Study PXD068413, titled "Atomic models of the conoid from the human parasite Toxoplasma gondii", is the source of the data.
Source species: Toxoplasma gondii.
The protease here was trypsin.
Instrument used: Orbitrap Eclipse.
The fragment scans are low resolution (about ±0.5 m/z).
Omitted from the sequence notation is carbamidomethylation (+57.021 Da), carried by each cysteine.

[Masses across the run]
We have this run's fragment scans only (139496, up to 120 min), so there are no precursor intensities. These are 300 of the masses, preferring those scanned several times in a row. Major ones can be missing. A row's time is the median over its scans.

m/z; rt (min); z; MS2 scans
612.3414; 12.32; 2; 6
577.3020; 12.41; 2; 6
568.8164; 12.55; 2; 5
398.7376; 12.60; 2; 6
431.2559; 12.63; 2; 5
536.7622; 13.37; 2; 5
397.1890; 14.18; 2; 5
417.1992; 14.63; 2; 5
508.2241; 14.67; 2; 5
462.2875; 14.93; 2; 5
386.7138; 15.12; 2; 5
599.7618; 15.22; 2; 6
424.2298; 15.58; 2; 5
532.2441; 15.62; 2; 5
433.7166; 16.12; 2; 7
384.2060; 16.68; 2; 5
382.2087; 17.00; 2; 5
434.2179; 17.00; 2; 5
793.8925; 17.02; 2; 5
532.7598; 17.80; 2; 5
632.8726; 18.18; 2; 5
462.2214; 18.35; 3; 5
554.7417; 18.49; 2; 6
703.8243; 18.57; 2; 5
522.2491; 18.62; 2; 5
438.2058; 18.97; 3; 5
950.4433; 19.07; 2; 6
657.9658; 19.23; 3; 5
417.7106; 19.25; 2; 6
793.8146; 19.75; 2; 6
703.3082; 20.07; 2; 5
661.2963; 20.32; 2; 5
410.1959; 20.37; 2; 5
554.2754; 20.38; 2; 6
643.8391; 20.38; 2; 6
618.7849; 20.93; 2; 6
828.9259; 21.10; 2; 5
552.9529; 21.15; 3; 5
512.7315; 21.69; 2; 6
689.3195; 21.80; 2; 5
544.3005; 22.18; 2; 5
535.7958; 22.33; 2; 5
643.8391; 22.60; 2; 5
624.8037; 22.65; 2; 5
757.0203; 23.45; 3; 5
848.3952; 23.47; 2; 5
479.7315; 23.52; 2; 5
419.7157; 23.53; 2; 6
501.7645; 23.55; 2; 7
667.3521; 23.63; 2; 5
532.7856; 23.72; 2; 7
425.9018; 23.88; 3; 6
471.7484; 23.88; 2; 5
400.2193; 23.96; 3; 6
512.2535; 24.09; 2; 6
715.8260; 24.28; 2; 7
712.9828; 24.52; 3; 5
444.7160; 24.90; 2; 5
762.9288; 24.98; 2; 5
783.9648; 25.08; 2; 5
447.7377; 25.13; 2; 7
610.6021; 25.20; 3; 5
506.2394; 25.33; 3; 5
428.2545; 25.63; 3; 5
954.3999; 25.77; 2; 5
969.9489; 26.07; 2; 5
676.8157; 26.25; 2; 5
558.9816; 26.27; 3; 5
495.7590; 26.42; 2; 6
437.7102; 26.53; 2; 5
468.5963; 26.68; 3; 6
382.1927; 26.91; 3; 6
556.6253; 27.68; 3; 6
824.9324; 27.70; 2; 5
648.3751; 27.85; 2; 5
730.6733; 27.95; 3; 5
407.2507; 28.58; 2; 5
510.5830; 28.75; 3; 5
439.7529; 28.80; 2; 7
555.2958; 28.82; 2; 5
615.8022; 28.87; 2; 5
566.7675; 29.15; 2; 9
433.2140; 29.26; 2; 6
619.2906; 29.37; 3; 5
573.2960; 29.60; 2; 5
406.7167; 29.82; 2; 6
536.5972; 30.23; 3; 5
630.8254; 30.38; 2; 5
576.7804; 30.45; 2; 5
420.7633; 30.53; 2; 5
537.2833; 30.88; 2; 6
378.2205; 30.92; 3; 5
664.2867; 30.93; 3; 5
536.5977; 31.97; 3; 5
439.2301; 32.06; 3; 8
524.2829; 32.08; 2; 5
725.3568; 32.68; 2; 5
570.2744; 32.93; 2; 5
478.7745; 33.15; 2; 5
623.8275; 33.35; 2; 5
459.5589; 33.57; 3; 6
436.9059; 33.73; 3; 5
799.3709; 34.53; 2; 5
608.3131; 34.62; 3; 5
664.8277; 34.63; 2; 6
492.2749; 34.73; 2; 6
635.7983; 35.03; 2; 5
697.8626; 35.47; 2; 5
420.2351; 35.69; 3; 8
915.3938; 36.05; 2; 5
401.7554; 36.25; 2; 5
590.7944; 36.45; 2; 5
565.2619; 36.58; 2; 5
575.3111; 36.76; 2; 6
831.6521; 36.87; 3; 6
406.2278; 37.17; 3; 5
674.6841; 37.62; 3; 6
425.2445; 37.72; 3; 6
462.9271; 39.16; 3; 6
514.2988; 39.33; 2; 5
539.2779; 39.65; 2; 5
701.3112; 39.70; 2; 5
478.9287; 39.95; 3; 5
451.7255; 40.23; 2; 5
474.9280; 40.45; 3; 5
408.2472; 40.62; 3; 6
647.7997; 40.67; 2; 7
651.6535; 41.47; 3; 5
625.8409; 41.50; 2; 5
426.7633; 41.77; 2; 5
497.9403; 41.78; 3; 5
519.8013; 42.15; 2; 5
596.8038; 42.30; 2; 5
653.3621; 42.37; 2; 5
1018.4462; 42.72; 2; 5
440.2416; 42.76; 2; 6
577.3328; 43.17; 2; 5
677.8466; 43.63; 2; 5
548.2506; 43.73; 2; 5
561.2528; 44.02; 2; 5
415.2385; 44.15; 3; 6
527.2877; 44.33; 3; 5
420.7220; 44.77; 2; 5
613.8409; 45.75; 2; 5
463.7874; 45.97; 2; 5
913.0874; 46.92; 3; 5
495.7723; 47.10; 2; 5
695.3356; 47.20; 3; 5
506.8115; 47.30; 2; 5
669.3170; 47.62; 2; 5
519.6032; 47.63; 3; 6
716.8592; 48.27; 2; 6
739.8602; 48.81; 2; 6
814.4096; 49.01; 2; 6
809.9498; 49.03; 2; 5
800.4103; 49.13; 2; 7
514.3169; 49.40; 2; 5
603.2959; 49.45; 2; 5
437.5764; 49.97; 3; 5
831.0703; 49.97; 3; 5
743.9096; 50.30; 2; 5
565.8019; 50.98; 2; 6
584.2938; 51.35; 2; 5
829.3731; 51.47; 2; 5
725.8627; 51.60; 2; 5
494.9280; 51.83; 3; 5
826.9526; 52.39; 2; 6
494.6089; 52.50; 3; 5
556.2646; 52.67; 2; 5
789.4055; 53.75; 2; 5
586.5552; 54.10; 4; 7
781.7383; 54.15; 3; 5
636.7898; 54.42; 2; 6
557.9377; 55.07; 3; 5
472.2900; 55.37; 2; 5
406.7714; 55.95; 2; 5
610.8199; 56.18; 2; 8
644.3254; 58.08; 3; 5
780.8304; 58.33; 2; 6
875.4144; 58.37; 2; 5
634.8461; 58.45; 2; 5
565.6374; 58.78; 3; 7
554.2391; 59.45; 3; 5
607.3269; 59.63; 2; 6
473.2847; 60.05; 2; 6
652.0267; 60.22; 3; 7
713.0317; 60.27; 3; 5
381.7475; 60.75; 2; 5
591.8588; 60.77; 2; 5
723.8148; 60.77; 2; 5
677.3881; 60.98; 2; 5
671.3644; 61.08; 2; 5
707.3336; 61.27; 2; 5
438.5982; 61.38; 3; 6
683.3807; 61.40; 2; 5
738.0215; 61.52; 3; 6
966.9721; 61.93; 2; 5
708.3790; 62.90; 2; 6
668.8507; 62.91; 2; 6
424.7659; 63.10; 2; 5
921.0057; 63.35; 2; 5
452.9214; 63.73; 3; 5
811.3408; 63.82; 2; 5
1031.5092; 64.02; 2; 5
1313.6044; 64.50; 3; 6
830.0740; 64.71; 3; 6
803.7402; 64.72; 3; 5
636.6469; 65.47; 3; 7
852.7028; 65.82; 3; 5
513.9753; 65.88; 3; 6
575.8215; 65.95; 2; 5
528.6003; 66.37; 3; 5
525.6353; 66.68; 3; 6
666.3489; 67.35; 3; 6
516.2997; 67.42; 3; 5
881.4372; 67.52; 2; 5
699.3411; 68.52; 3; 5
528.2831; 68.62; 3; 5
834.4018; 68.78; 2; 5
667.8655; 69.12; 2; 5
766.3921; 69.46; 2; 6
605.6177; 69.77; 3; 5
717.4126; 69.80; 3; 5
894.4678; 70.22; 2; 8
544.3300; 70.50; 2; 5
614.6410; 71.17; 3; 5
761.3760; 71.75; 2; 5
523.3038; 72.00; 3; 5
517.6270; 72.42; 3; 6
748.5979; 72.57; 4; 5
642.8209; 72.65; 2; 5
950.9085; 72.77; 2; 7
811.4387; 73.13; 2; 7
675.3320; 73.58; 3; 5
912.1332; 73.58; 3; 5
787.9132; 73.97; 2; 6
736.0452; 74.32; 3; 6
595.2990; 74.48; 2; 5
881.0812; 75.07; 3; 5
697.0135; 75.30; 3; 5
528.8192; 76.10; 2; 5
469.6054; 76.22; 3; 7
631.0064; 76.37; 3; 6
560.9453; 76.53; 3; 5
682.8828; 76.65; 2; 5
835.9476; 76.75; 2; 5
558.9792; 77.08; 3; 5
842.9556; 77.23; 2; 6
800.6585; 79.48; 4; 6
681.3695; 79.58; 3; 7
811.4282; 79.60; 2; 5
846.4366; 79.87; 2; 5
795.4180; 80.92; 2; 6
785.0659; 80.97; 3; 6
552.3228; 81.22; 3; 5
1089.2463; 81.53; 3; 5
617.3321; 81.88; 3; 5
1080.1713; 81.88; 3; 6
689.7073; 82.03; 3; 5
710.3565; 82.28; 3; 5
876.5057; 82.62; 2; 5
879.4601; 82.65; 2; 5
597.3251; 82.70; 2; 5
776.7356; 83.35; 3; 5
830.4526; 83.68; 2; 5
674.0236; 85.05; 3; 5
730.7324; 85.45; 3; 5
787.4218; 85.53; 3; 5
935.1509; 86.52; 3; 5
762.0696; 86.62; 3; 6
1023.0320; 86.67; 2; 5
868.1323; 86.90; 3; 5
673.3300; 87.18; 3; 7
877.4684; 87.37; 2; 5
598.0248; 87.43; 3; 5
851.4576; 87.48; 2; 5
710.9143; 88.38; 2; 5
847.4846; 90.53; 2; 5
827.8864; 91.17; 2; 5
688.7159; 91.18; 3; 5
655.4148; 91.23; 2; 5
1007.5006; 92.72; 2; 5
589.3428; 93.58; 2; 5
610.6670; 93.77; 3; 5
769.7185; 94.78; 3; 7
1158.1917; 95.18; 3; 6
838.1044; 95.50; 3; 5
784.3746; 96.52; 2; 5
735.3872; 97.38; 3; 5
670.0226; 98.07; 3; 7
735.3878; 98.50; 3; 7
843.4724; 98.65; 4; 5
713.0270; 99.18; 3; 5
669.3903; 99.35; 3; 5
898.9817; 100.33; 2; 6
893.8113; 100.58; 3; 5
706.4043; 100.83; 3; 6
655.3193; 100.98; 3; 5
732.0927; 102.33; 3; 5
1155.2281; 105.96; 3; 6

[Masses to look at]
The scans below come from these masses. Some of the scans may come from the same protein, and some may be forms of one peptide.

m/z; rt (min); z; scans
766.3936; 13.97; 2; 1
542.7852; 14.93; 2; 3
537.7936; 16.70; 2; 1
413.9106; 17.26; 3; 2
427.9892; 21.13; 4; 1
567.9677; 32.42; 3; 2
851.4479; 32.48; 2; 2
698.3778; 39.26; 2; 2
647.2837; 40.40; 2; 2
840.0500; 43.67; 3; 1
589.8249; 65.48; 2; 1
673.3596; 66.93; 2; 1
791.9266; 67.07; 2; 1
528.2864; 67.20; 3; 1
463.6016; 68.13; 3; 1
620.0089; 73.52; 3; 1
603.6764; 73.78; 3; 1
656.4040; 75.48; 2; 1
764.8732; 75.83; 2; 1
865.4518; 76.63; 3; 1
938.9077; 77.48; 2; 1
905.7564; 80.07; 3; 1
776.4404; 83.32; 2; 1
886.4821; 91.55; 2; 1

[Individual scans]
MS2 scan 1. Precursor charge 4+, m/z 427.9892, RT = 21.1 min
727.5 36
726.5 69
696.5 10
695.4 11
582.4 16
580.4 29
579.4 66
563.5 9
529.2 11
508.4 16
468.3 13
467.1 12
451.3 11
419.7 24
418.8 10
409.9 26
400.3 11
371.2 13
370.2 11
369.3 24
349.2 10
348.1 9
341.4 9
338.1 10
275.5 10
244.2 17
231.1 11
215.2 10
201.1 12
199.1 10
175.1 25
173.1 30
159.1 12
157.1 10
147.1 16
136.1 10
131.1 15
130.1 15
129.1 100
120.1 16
Identified fragments: no assignments
Top hit: unidentified

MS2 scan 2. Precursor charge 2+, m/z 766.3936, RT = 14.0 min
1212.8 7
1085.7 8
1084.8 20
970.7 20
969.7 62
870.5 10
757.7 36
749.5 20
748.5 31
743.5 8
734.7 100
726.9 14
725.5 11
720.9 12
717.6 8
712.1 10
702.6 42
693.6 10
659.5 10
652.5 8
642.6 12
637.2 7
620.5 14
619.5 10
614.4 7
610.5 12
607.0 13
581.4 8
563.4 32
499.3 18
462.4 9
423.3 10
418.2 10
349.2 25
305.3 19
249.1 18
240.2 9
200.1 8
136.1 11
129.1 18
Identified fragments: 614.4 = y5 | 743.5 = y6 | 969.7 = y8 | 1084.8 = y9 | 1212.8 = y10 | 607.0 = y10(2+) | 642.6 = y11(2+) | 249.1 = b2 | 563.4 = b5 | 637.2 = b11(2+) | 129.1 = y1-H2O | 725.5 = y6-H2O | 757.7 = precursor-H2O(2+) | 970.7 = y8+i | 1085.7 = y9+i
Top hit: M[Oxidation]TAKDPEERPTLK [near certain]

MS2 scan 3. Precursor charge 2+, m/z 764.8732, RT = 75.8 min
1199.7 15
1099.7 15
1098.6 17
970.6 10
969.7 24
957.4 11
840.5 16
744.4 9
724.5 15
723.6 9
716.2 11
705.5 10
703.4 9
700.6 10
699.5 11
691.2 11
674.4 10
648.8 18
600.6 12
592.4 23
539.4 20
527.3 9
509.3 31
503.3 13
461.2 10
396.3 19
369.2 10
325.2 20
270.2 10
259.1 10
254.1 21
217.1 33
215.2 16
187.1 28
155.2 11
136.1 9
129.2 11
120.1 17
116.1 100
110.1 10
Identified fragments: 116.1 = y1 | 217.1 = y2 | 215.2 = b2 | 369.2 = b4 | 539.4 = b6 | 723.6 = b8 | 1199.7 = y12-H2O | 592.4 = b7-H2O | 705.5 = b8-H2O | 187.1 = a2
Top hit: TLPGVAALSDEEETP [very likely]

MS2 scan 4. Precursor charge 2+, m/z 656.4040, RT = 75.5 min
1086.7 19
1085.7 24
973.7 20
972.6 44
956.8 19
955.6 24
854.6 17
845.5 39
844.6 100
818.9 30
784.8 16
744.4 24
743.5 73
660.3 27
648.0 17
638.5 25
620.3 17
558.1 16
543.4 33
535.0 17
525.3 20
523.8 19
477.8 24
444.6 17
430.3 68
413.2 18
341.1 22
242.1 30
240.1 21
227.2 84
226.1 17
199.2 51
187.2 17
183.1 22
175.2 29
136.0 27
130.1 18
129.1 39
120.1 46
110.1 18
Identified fragments: 175.2 = y1 | 430.3 = y4 | 543.4 = y5 | 743.5 = y7 | 844.6 = y8 | 972.6 = y9 | 1085.7 = y10 | 227.2 = b2 | 413.2 = y4-NH3 | 955.6 = y9-NH3 | 477.8 = y9-H2O(2+) | 199.2 = a2 | 854.6 = a8 | 638.5 = b6-H2O or y6-H2O | 744.4 = y7+i | 845.5 = y8+i | 973.7 = y9+i | 1086.7 = y10+i
Top hit: LLLQTSLLPSAR [near certain]

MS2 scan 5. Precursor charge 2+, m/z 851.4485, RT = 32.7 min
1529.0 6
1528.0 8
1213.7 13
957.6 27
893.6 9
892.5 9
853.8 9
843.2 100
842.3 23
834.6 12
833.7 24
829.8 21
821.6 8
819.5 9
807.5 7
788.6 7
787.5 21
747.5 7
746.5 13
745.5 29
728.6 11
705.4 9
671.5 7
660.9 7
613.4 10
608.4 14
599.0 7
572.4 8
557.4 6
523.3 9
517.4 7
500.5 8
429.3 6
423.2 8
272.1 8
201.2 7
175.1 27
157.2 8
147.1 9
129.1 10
Identified fragments: 175.1 = y1 | 745.5 = y7 | 572.4 = b6 | 671.5 = b7 | 728.6 = b8 | 957.6 = b11 | 1528.0 = b17 | 157.2 = y1-H2O | 599.0 = b14-H2O(2+) | 129.1 = a1 | 746.5 = y7+i
Top hit: RGGTTVVGGGDSVAAIER [very likely]

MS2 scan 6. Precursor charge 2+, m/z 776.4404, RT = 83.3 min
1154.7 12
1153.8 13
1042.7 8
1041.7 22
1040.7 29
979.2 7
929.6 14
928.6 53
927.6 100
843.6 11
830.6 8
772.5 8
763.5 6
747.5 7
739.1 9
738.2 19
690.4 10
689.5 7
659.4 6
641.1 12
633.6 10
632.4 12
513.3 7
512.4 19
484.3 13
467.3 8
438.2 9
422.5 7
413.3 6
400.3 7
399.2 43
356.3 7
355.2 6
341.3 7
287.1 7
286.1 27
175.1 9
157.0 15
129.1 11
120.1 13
Identified fragments: 175.1 = y1 | 830.6 = y8 | 927.6 = y9 | 1040.7 = y10 | 1153.8 = y11 | 157.0 = b2 | 286.1 = b3 | 399.2 = b4 | 512.4 = b5 | 129.1 = a2 | 484.3 = a5 | 400.3 = b4+i | 513.3 = b5+i | 928.6 = y9+i | 1041.7 = y10+i | 1154.7 = y11+i
Top hit: GVELIIPGDVVVADR [near certain]

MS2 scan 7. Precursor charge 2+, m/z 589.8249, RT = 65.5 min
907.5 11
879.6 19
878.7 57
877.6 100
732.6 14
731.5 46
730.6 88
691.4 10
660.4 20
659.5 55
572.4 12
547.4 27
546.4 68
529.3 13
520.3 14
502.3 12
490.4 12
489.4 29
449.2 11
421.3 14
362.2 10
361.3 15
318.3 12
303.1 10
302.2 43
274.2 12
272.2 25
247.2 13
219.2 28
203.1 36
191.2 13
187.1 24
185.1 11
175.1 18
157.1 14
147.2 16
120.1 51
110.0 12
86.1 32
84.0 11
Identified fragments: 147.2 = y1 | 361.3 = y3 | 489.4 = y4 | 546.4 = y5 | 659.5 = y6 | 730.6 = y7 | 877.6 = y8 | 203.1 = b2 | 302.2 = b3 | 449.2 = b4 | 520.3 = b5 | 529.3 = y5-NH3 | 185.1 = b2-H2O | 502.3 = b5-H2O | 175.1 = a2 | 274.2 = a3 | 421.3 = a4 | 86.1 = imm L/I | 120.1 = imm F | 490.4 = y4+i | 547.4 = y5+i | 660.4 = y6+i | 731.5 = y7+i | 878.7 = y8+i
Top hit: SDVFALGQTLK [near certain]

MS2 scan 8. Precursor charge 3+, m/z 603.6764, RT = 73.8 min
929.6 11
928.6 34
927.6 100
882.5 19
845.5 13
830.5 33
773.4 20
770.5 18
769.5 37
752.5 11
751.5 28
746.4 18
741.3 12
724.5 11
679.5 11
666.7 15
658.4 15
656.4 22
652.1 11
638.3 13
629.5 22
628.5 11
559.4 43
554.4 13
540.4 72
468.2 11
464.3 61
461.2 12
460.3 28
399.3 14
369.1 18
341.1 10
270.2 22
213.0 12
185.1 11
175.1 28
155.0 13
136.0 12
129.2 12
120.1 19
Compared with scan 6, the neutral mass is about 257.14 Da heavier. Recurring here: scan 6's y1, y8 and y9. Moved by the same mass: that scan's b4 to 656.4 (b6 here), b5 to 769.5 (b7 here).
Identified fragments: 175.1 = y1 | 460.3 = y4 | 559.4 = y5 | 658.4 = y6 | 773.4 = y7 | 830.5 = y8 | 927.6 = y9 | 464.3 = y9(2+) | 656.4 = b6 | 769.5 = b7 | 882.5 = b8 | 638.3 = b6-H2O | 628.5 = a6 | 751.5 = b7-H2O or b15-H2O(2+) | 461.2 = y4+i | 770.5 = b7+i | 928.6 = y9+i
Top hit: EKGVELIIPGDVVVADR [near certain]

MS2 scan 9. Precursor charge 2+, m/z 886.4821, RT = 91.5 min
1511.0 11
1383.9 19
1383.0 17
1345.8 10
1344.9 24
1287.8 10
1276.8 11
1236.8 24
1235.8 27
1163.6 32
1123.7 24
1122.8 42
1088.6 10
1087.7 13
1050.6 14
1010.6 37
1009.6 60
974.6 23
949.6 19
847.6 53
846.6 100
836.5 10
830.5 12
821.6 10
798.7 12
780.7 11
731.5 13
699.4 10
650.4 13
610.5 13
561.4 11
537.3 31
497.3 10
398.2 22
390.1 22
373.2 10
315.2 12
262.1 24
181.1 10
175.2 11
Identified fragments: 175.2 = y1 | 561.4 = y5 | 731.5 = y7 | 846.6 = y8 | 974.6 = y9 | 1087.7 = y10 | 1287.8 = y12 | 1344.9 = y13 | 315.2 = b4 | 1383.9 = b15 | 798.7 = b9 or y16-H2O(2+) | 847.6 = y8+i | 1088.6 = y10+i | 1345.8 = y13+i
Top hit: SAVGIGSLLQDGIGDTLR [near certain]

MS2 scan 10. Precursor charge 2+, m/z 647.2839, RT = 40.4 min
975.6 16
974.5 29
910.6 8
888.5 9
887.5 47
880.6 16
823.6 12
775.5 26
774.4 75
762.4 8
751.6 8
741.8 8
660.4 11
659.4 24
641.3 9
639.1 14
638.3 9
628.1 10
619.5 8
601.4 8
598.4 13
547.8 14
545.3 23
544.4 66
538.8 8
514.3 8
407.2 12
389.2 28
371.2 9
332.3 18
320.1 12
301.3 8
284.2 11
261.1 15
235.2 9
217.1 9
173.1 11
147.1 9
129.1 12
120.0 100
Identified fragments: 147.1 = y1 | 261.1 = y3 | 332.3 = y4 | 544.4 = y6 | 659.4 = y7 | 774.4 = y8 | 887.5 = y9 | 974.5 = y10 | 173.1 = b2 | 407.2 = b4 | 129.1 = y1-H2O | 641.3 = y7-H2O | 389.2 = b4-H2O | 638.3 = precursor-H2O(2+) | 120.0 = imm F | 545.3 = y6+i | 660.4 = y7+i | 775.5 = y8+i | 888.5 = y9+i | 975.6 = y10+i
Top hit: GDFSIDDPDAGGK [near certain]

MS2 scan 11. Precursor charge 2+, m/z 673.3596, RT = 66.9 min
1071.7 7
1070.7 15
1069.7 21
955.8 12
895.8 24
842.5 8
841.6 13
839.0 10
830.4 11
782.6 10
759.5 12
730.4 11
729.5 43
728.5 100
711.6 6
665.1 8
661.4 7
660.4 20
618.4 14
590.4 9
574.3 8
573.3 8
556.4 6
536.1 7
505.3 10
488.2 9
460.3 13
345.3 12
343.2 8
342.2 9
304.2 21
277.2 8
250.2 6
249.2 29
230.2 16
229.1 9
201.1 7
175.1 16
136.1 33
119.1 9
Identified fragments: 175.1 = y1 | 304.2 = y2 | 728.5 = y6 | 841.6 = y7 | 955.8 = y8 | 1069.7 = y9 | 277.2 = b2 | 505.3 = b4 | 618.4 = b5 | 711.6 = y6-NH3 | 488.2 = b4-NH3 | 249.2 = a2 | 590.4 = a5 | 729.5 = y6+i | 842.5 = y7+i | 1070.7 = y9+i
Top hit: YLNNLPVLDER [near certain]

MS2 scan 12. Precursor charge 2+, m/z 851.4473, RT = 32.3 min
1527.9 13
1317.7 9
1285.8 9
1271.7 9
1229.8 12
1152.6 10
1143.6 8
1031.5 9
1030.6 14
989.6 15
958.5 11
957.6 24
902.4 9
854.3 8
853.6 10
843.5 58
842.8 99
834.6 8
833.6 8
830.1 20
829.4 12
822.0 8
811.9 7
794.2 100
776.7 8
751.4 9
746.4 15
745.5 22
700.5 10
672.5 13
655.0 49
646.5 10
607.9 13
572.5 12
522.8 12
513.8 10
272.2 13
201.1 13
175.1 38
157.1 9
The same precursor as scan 5 and at about the same time. The peaks in common include that scan's b6, b11, b17, y1 and y7.
Identified fragments: 175.1 = y1 | 745.5 = y7 | 1229.8 = y13 | 572.5 = b6 | 957.6 = b11 | 522.8 = b12(2+) | 1143.6 = b13 | 607.9 = b14(2+) | 1285.8 = b15 | 1527.9 = b17 | 157.1 = y1-H2O | 700.5 = a8 | 842.8 = precursor-H2O(2+) | 958.5 = b11+i
Top hit: RGGTTVVGGGDSVAAIER [near certain]

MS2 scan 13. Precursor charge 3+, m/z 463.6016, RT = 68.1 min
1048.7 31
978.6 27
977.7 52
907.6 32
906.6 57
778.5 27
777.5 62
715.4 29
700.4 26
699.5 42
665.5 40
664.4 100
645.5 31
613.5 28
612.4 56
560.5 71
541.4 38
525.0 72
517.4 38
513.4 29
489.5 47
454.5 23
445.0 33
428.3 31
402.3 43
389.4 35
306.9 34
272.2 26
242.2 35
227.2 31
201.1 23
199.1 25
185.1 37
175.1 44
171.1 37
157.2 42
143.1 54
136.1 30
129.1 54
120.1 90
Identified fragments: 175.1 = y1 | 402.3 = y3 | 517.4 = y4 | 664.4 = y5 | 777.5 = y6 | 389.4 = y6(2+) | 906.6 = y7 | 977.7 = y8 | 489.5 = y8(2+) | 1048.7 = y9 | 525.0 = y9(2+) | 560.5 = y10(2+) | 645.5 = y12(2+) | 157.2 = b2 | 612.4 = b7 | 306.9 = b7(2+) | 129.1 = a2 | 242.2 = b6(2+) or a3 | 120.1 = imm F | 613.5 = b7+i | 665.5 = y5+i | 778.5 = y6+i | 907.6 = y7+i | 978.6 = y8+i
Top hit: VGLAAAEIFDKVR [near certain]

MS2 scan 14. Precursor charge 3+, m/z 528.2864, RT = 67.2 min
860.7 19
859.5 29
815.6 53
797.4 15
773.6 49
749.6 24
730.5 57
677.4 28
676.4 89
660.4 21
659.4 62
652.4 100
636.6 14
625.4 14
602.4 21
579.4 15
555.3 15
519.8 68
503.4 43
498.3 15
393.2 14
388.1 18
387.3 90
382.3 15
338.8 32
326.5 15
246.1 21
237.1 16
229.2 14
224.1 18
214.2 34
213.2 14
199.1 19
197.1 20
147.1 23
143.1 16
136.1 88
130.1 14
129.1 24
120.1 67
Identified fragments: 246.1 = y2 | 503.4 = y4 | 602.4 = y5 | 659.4 = y6 | 730.5 = y7 | 859.5 = y8 | 625.4 = b6 | 229.2 = y2-NH3 | 393.2 = b4-H2O | 660.4 = y6+i | 860.7 = y8+i
Top hit: LLSPDVVEAGVEQAR [near certain]

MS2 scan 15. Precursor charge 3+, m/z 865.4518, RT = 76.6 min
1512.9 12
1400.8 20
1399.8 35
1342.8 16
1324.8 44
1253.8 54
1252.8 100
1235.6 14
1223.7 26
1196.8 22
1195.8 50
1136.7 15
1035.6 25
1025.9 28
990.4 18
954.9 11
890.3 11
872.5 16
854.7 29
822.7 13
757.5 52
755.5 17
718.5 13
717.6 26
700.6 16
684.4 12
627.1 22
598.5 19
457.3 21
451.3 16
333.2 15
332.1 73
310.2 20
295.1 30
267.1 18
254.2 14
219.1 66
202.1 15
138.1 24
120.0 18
Identified fragments: 717.6 = y7 | 1324.8 = y12 | 854.7 = y17(2+) | 890.3 = y18(2+) | 954.9 = y19(2+) | 990.4 = y20(2+) | 1025.9 = y21(2+) | 755.5 = y23(3+) | 219.1 = b2 | 332.1 = b3 | 757.5 = b16(2+) | 627.1 = b14-H2O(2+) | 598.5 = b13-H2O(2+) or b6-H2O | 684.4 = b15(2+) or y21(3+) | 120.0 = imm F | 718.5 = y7+i
Top hit: AFLNVAAEAPASAGPM[Oxidation]HLIPGTSSLR [very likely]

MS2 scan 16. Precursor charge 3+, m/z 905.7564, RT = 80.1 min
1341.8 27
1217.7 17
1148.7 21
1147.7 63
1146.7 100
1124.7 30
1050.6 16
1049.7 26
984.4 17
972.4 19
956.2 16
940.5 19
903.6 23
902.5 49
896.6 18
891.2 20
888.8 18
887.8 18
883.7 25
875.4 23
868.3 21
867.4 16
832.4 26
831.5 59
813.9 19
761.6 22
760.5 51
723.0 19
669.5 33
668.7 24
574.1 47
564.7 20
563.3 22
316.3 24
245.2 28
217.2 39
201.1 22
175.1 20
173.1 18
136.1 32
Identified fragments: 175.1 = y1 | 760.5 = y7 | 831.5 = y8 | 902.5 = y9 | 1049.7 = y10 | 1146.7 = y11 | 574.1 = y11(2+) | 1217.7 = y12 | 201.1 = b2 | 972.4 = b9 | 668.7 = b12(2+) | 173.1 = y3(2+) or a2 | 136.1 = imm Y | 761.6 = y7+i | 832.4 = y8+i | 903.6 = y9+i | 1050.6 = y10+i | 1147.7 = y11+i
Top hit: TVLWNGPM[Oxidation]GM[Oxidation]SEYAPFAAGTQEVAR [very likely]

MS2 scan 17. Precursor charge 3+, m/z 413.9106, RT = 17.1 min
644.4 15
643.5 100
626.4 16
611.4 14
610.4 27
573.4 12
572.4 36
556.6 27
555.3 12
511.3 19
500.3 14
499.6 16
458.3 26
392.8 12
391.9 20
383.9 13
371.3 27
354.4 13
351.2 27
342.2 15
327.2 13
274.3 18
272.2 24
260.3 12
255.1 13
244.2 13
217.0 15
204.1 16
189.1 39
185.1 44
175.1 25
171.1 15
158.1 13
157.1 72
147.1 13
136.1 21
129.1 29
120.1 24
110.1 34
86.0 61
Identified fragments: 175.1 = y1 | 272.2 = y2 | 500.3 = y9(2+) | 157.1 = y1-H2O | 354.4 = y3-NH3 or b3-NH3 | 556.6 = y10(2+) or y5 | 86.0 = imm L/I
Top hit: QIEKKGGQVPR [near certain]

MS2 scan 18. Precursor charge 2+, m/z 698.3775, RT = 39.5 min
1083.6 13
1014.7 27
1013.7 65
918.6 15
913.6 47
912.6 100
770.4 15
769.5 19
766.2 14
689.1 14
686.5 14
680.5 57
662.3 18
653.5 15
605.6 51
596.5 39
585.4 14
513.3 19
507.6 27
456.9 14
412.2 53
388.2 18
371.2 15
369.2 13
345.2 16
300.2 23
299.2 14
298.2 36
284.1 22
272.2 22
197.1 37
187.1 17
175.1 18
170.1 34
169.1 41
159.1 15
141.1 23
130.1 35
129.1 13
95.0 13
Identified fragments: 686.5 = y6 | 912.6 = y8 | 456.9 = y8(2+) | 1013.7 = y9 | 507.6 = y9(2+) | 605.6 = y11(2+) | 187.1 = b2 | 284.1 = b3 | 129.1 = y1-H2O | 130.1 = y1-NH3 | 169.1 = b2-H2O | 159.1 = a2 | 913.6 = y8+i | 1014.7 = y9+i
Top hit: GEPVTPEQAQVLK [very likely]

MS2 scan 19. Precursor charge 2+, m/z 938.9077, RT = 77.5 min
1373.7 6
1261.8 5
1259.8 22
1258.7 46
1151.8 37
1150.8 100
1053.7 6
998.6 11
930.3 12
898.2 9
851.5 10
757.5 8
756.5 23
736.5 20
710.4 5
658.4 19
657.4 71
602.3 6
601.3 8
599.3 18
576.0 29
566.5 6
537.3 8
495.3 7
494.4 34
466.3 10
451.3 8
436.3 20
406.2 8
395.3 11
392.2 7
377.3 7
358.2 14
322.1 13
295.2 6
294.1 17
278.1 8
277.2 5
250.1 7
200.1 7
Identified fragments: 451.3 = y3 | 566.5 = y4 | 736.5 = y6 | 851.5 = y7 | 998.6 = y8 | 1258.7 = y10 | 1373.7 = y11 | 358.2 = b3-NH3 | 601.3 = b5-H2O | 200.1 = a2 | 930.3 = precursor-H2O(2+) | 1259.8 = y10+i
Top hit: QVM[Oxidation]EDPYFDGIDFER [near certain]

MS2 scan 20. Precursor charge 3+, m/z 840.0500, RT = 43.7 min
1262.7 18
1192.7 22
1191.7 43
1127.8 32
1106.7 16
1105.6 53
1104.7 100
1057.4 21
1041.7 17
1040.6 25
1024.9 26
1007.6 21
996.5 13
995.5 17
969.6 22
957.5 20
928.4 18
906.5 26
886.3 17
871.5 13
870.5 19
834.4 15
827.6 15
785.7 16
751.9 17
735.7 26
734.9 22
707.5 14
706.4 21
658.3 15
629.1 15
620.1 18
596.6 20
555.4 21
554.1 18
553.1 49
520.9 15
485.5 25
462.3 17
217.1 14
Identified fragments: 462.3 = y4 | 706.4 = y6 | 906.5 = y8 | 1007.6 = y9 | 1104.7 = y10 | 553.1 = y10(2+) | 1191.7 = y11 | 596.6 = y11(2+) | 1262.7 = y12 | 217.1 = b2 | 870.5 = b8 | 969.6 = b9 | 485.5 = b9(2+) | 1040.6 = b10 | 520.9 = b10(2+) | 1127.8 = b11 | 629.1 = b12(2+) | 1057.4 = b21(2+) | 620.1 = b12-H2O(2+) | 834.4 = precursor-H2O(3+) | 871.5 = b8+i | 1041.7 = b10+i | 1105.6 = y10+i | 1192.7 = y11+i
Top hit: SEDKPTPDVASEASPTSIEDGEEK [near certain]

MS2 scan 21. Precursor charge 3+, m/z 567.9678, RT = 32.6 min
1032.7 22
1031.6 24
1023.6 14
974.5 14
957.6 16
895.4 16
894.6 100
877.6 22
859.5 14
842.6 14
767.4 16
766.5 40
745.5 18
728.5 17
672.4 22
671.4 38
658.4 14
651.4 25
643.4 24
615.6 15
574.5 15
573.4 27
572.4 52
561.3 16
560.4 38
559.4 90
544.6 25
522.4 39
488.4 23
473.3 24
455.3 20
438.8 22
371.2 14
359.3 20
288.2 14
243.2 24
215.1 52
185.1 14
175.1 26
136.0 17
Same neutral mass as scan 5, at another charge and at about the same time. The peaks in common include that scan's b7, b8, b11, y1 and y7.
Identified fragments: 175.1 = y1 | 488.4 = y4 | 559.4 = y5 | 658.4 = y6 | 745.5 = y7 | 974.5 = y10 | 1031.6 = y11 | 615.6 = y13(2+) | 473.3 = b5 | 671.4 = b7 | 728.5 = b8 | 842.6 = b10 | 957.6 = b11 | 643.4 = b15(2+) | 455.3 = b5-H2O | 243.2 = a3 | 572.4 = b6 or b13(2+) | 560.4 = y5+i | 672.4 = b7+i
Top hit: RGGTTVVGGGDSVAAIER [near certain]

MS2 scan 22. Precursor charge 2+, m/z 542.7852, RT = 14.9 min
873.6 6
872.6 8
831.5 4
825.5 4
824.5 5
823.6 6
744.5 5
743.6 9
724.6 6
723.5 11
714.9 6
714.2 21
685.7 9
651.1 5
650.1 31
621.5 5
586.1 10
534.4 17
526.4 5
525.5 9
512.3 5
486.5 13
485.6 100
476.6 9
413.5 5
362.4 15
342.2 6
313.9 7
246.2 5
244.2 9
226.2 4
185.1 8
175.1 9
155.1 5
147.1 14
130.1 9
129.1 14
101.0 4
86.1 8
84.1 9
Identified fragments: 147.1 = y1 | 743.6 = y6 | 872.6 = y7 | 485.6 = y8(2+) | 342.2 = b3 | 129.1 = y1-H2O | 476.6 = y8-H2O(2+) | 185.1 = a2 | 86.1 = imm L/I | 744.5 = y6+i
Top hit: DPEERPTLK [near certain]

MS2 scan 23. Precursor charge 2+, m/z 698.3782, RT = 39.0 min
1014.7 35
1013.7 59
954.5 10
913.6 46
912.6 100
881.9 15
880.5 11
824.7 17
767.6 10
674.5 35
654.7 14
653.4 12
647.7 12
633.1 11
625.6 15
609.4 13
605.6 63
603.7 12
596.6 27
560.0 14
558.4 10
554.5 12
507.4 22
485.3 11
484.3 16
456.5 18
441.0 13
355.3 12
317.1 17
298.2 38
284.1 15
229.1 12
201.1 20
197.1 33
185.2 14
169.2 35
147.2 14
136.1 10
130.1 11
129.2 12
The same precursor as scan 18 and at about the same time. The peaks in common include scan 18's b3, y8, y9, y9(2+) and y11(2+).
Identified fragments: 147.2 = y1 | 558.4 = y5 | 912.6 = y8 | 1013.7 = y9 | 507.4 = y9(2+) | 605.6 = y11(2+) | 284.1 = b3 | 484.3 = b5 | 129.2 = y1-H2O | 169.2 = b2-H2O | 355.3 = a4 | 913.6 = y8+i | 1014.7 = y9+i
Top hit: GEPVTPEQAQVLK [near certain]

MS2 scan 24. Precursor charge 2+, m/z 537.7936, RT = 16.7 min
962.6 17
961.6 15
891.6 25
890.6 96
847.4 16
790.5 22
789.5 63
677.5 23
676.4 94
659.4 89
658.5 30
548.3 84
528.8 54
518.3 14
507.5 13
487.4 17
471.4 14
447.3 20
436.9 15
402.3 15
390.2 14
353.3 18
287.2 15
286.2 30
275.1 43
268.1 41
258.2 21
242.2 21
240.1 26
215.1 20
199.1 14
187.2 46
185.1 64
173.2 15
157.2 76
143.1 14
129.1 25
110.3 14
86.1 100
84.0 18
Identified fragments: 390.2 = y3 | 447.3 = y4 | 548.3 = y5 | 676.4 = y6 | 789.5 = y7 | 890.6 = y8 | 961.6 = y9 | 185.1 = b2 | 286.2 = b3 | 658.5 = y6-H2O | 659.4 = y6-NH3 | 436.9 = y8-H2O(2+) | 268.1 = b3-H2O | 157.2 = a2 | 258.2 = a3 or y2-NH3 | 275.1 = y2 or y5(2+) | 528.8 = precursor-H2O(2+) | 677.5 = y6+i | 790.5 = y7+i | 891.6 = y8+i
Top hit: LATIQTGDQK [near certain]

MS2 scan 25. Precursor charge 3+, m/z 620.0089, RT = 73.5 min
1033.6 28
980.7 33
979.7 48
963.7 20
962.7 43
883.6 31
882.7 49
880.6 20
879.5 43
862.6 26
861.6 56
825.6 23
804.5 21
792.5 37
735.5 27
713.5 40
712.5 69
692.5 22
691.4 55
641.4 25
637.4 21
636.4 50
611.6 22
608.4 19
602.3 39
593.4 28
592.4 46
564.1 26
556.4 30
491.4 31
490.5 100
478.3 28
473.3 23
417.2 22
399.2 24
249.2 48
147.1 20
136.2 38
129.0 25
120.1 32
Identified fragments: 147.1 = y1 | 478.3 = y4 | 641.4 = y5 | 712.5 = y6 | 825.6 = y7 | 882.7 = y8 | 979.7 = y9 | 490.5 = y9(2+) | 473.3 = b5 | 636.4 = b6 | 735.5 = b7 | 792.5 = b8 | 879.5 = b9 | 1033.6 = b11 | 608.4 = a6 | 120.1 = imm F | 136.2 = imm Y | 637.4 = b6+i | 713.5 = y6+i | 880.6 = b9+i | 883.6 = y8+i | 980.7 = y9+i
Top hit: KGSTVYVGSPGIAYAFLK [near certain]

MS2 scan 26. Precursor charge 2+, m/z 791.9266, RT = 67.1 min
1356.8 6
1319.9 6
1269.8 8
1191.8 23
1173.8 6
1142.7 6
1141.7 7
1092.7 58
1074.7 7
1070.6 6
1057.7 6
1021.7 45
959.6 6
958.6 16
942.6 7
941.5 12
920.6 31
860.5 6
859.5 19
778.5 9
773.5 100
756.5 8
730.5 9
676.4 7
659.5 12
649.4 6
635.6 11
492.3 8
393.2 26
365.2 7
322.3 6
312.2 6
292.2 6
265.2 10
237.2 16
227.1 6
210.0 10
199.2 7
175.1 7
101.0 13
Same neutral mass as scan 14, at another charge and at about the same time. Recurring here: that scan's y6, y7 and y8.
Identified fragments: 175.1 = y1 | 659.5 = y6 | 730.5 = y7 | 859.5 = y8 | 958.6 = y9 | 1057.7 = y10 | 1269.8 = y12 | 635.6 = y12(2+) | 1356.8 = y13 | 227.1 = b2 | 941.5 = y9-NH3 | 393.2 = b4-H2O | 1191.8 = b12-H2O | 1319.9 = b13-H2O | 199.2 = a2 | 860.5 = y8+i | 942.6 = y9-NH3+i | 959.6 = y9+i
Top hit: LLSPDVVEAGVEQAR [near certain]

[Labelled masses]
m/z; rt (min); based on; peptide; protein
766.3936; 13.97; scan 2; M[Oxidation]TAKDPEERPTLK; ROP35
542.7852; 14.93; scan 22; DPEERPTLK; ROP35
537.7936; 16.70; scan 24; LATIQTGDQK; Lanthionine synthetase C family protein (S8FC38)
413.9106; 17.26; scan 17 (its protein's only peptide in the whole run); QIEKKGGQVPR; Uncharacterized protein (S8GIE1) (rests on one peptide)
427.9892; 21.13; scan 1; not assigned; -
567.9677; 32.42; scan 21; RGGTTVVGGGDSVAAIER; PGKII
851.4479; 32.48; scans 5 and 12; RGGTTVVGGGDSVAAIER; PGKII
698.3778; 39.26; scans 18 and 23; GEPVTPEQAQVLK; Ribosome assembly factor mrt4 (A0A125YTV0)
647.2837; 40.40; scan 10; GDFSIDDPDAGGK; ROP35
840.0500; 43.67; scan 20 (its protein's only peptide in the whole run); SEDKPTPDVASEASPTSIEDGEEK; Transporter/permease protein, putative (A0A125YPD6) (rests on one peptide)
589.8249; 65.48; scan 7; SDVFALGQTLK; ROP35
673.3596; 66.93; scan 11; YLNNLPVLDER; ROP35
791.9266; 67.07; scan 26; LLSPDVVEAGVEQAR; Lanthionine synthetase C family protein (S8FC38)
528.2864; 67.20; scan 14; LLSPDVVEAGVEQAR; Lanthionine synthetase C family protein (S8FC38)
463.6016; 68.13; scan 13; VGLAAAEIFDKVR; 4-hydroxy-3-methylbut-2-en-1-yl diphosphate synthase (S8GCU8)
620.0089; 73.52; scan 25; KGSTVYVGSPGIAYAFLK; Lanthionine synthetase C family protein (S8FC38)
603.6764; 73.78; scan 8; EKGVELIIPGDVVVADR; PGKII
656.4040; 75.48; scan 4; LLLQTSLLPSAR; 4-hydroxy-3-methylbut-2-en-1-yl diphosphate synthase (S8GCU8)
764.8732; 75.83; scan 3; TLPGVAALSDEEETP; PGKII
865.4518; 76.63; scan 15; AFLNVAAEAPASAGPM[Oxidation]HLIPGTSSLR; Lanthionine synthetase C family protein (S8FC38)
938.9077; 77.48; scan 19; QVM[Oxidation]EDPYFDGIDFER; ROP35
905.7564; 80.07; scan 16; TVLWNGPM[Oxidation]GM[Oxidation]SEYAPFAAGTQEVAR; PGKII
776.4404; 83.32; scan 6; GVELIIPGDVVVADR; PGKII
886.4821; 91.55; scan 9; SAVGIGSLLQDGIGDTLR; 4-hydroxy-3-methylbut-2-en-1-yl diphosphate synthase (S8GCU8)

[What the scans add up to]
- Scans 2, 7, 10, 11, 19 and 22: 6 peptides of Serine/threonine-protein kinase WNG1 (ROP35, A0A7J6K7Y0). These scans cover residues 338-348, 538-548, 573-600 and 612-624 of its 640 residues.
- Scans 3, 5, 6, 8, 12, 16 and 21: 5 peptides of Phosphoglycerate kinase (PGKII, S8FB50). These scans cover residues 448-464, 505-529, 537-554 and 579-593 of its 593 residues.
- Scans 4, 9 and 13: 3 peptides of 4-hydroxy-3-methylbut-2-en-1-yl diphosphate synthase (TGME49_262430, S8GCU8). These scans cover residues 467-479, 645-662 and 970-981 of its 1283 residues.
- Scans 14, 15, 24, 25 and 26: 4 peptides of Lanthionine synthetase C family protein (TGME49_213730, S8FC38). These scans cover residues 11-36, 64-91 and 101-115 of its 424 residues.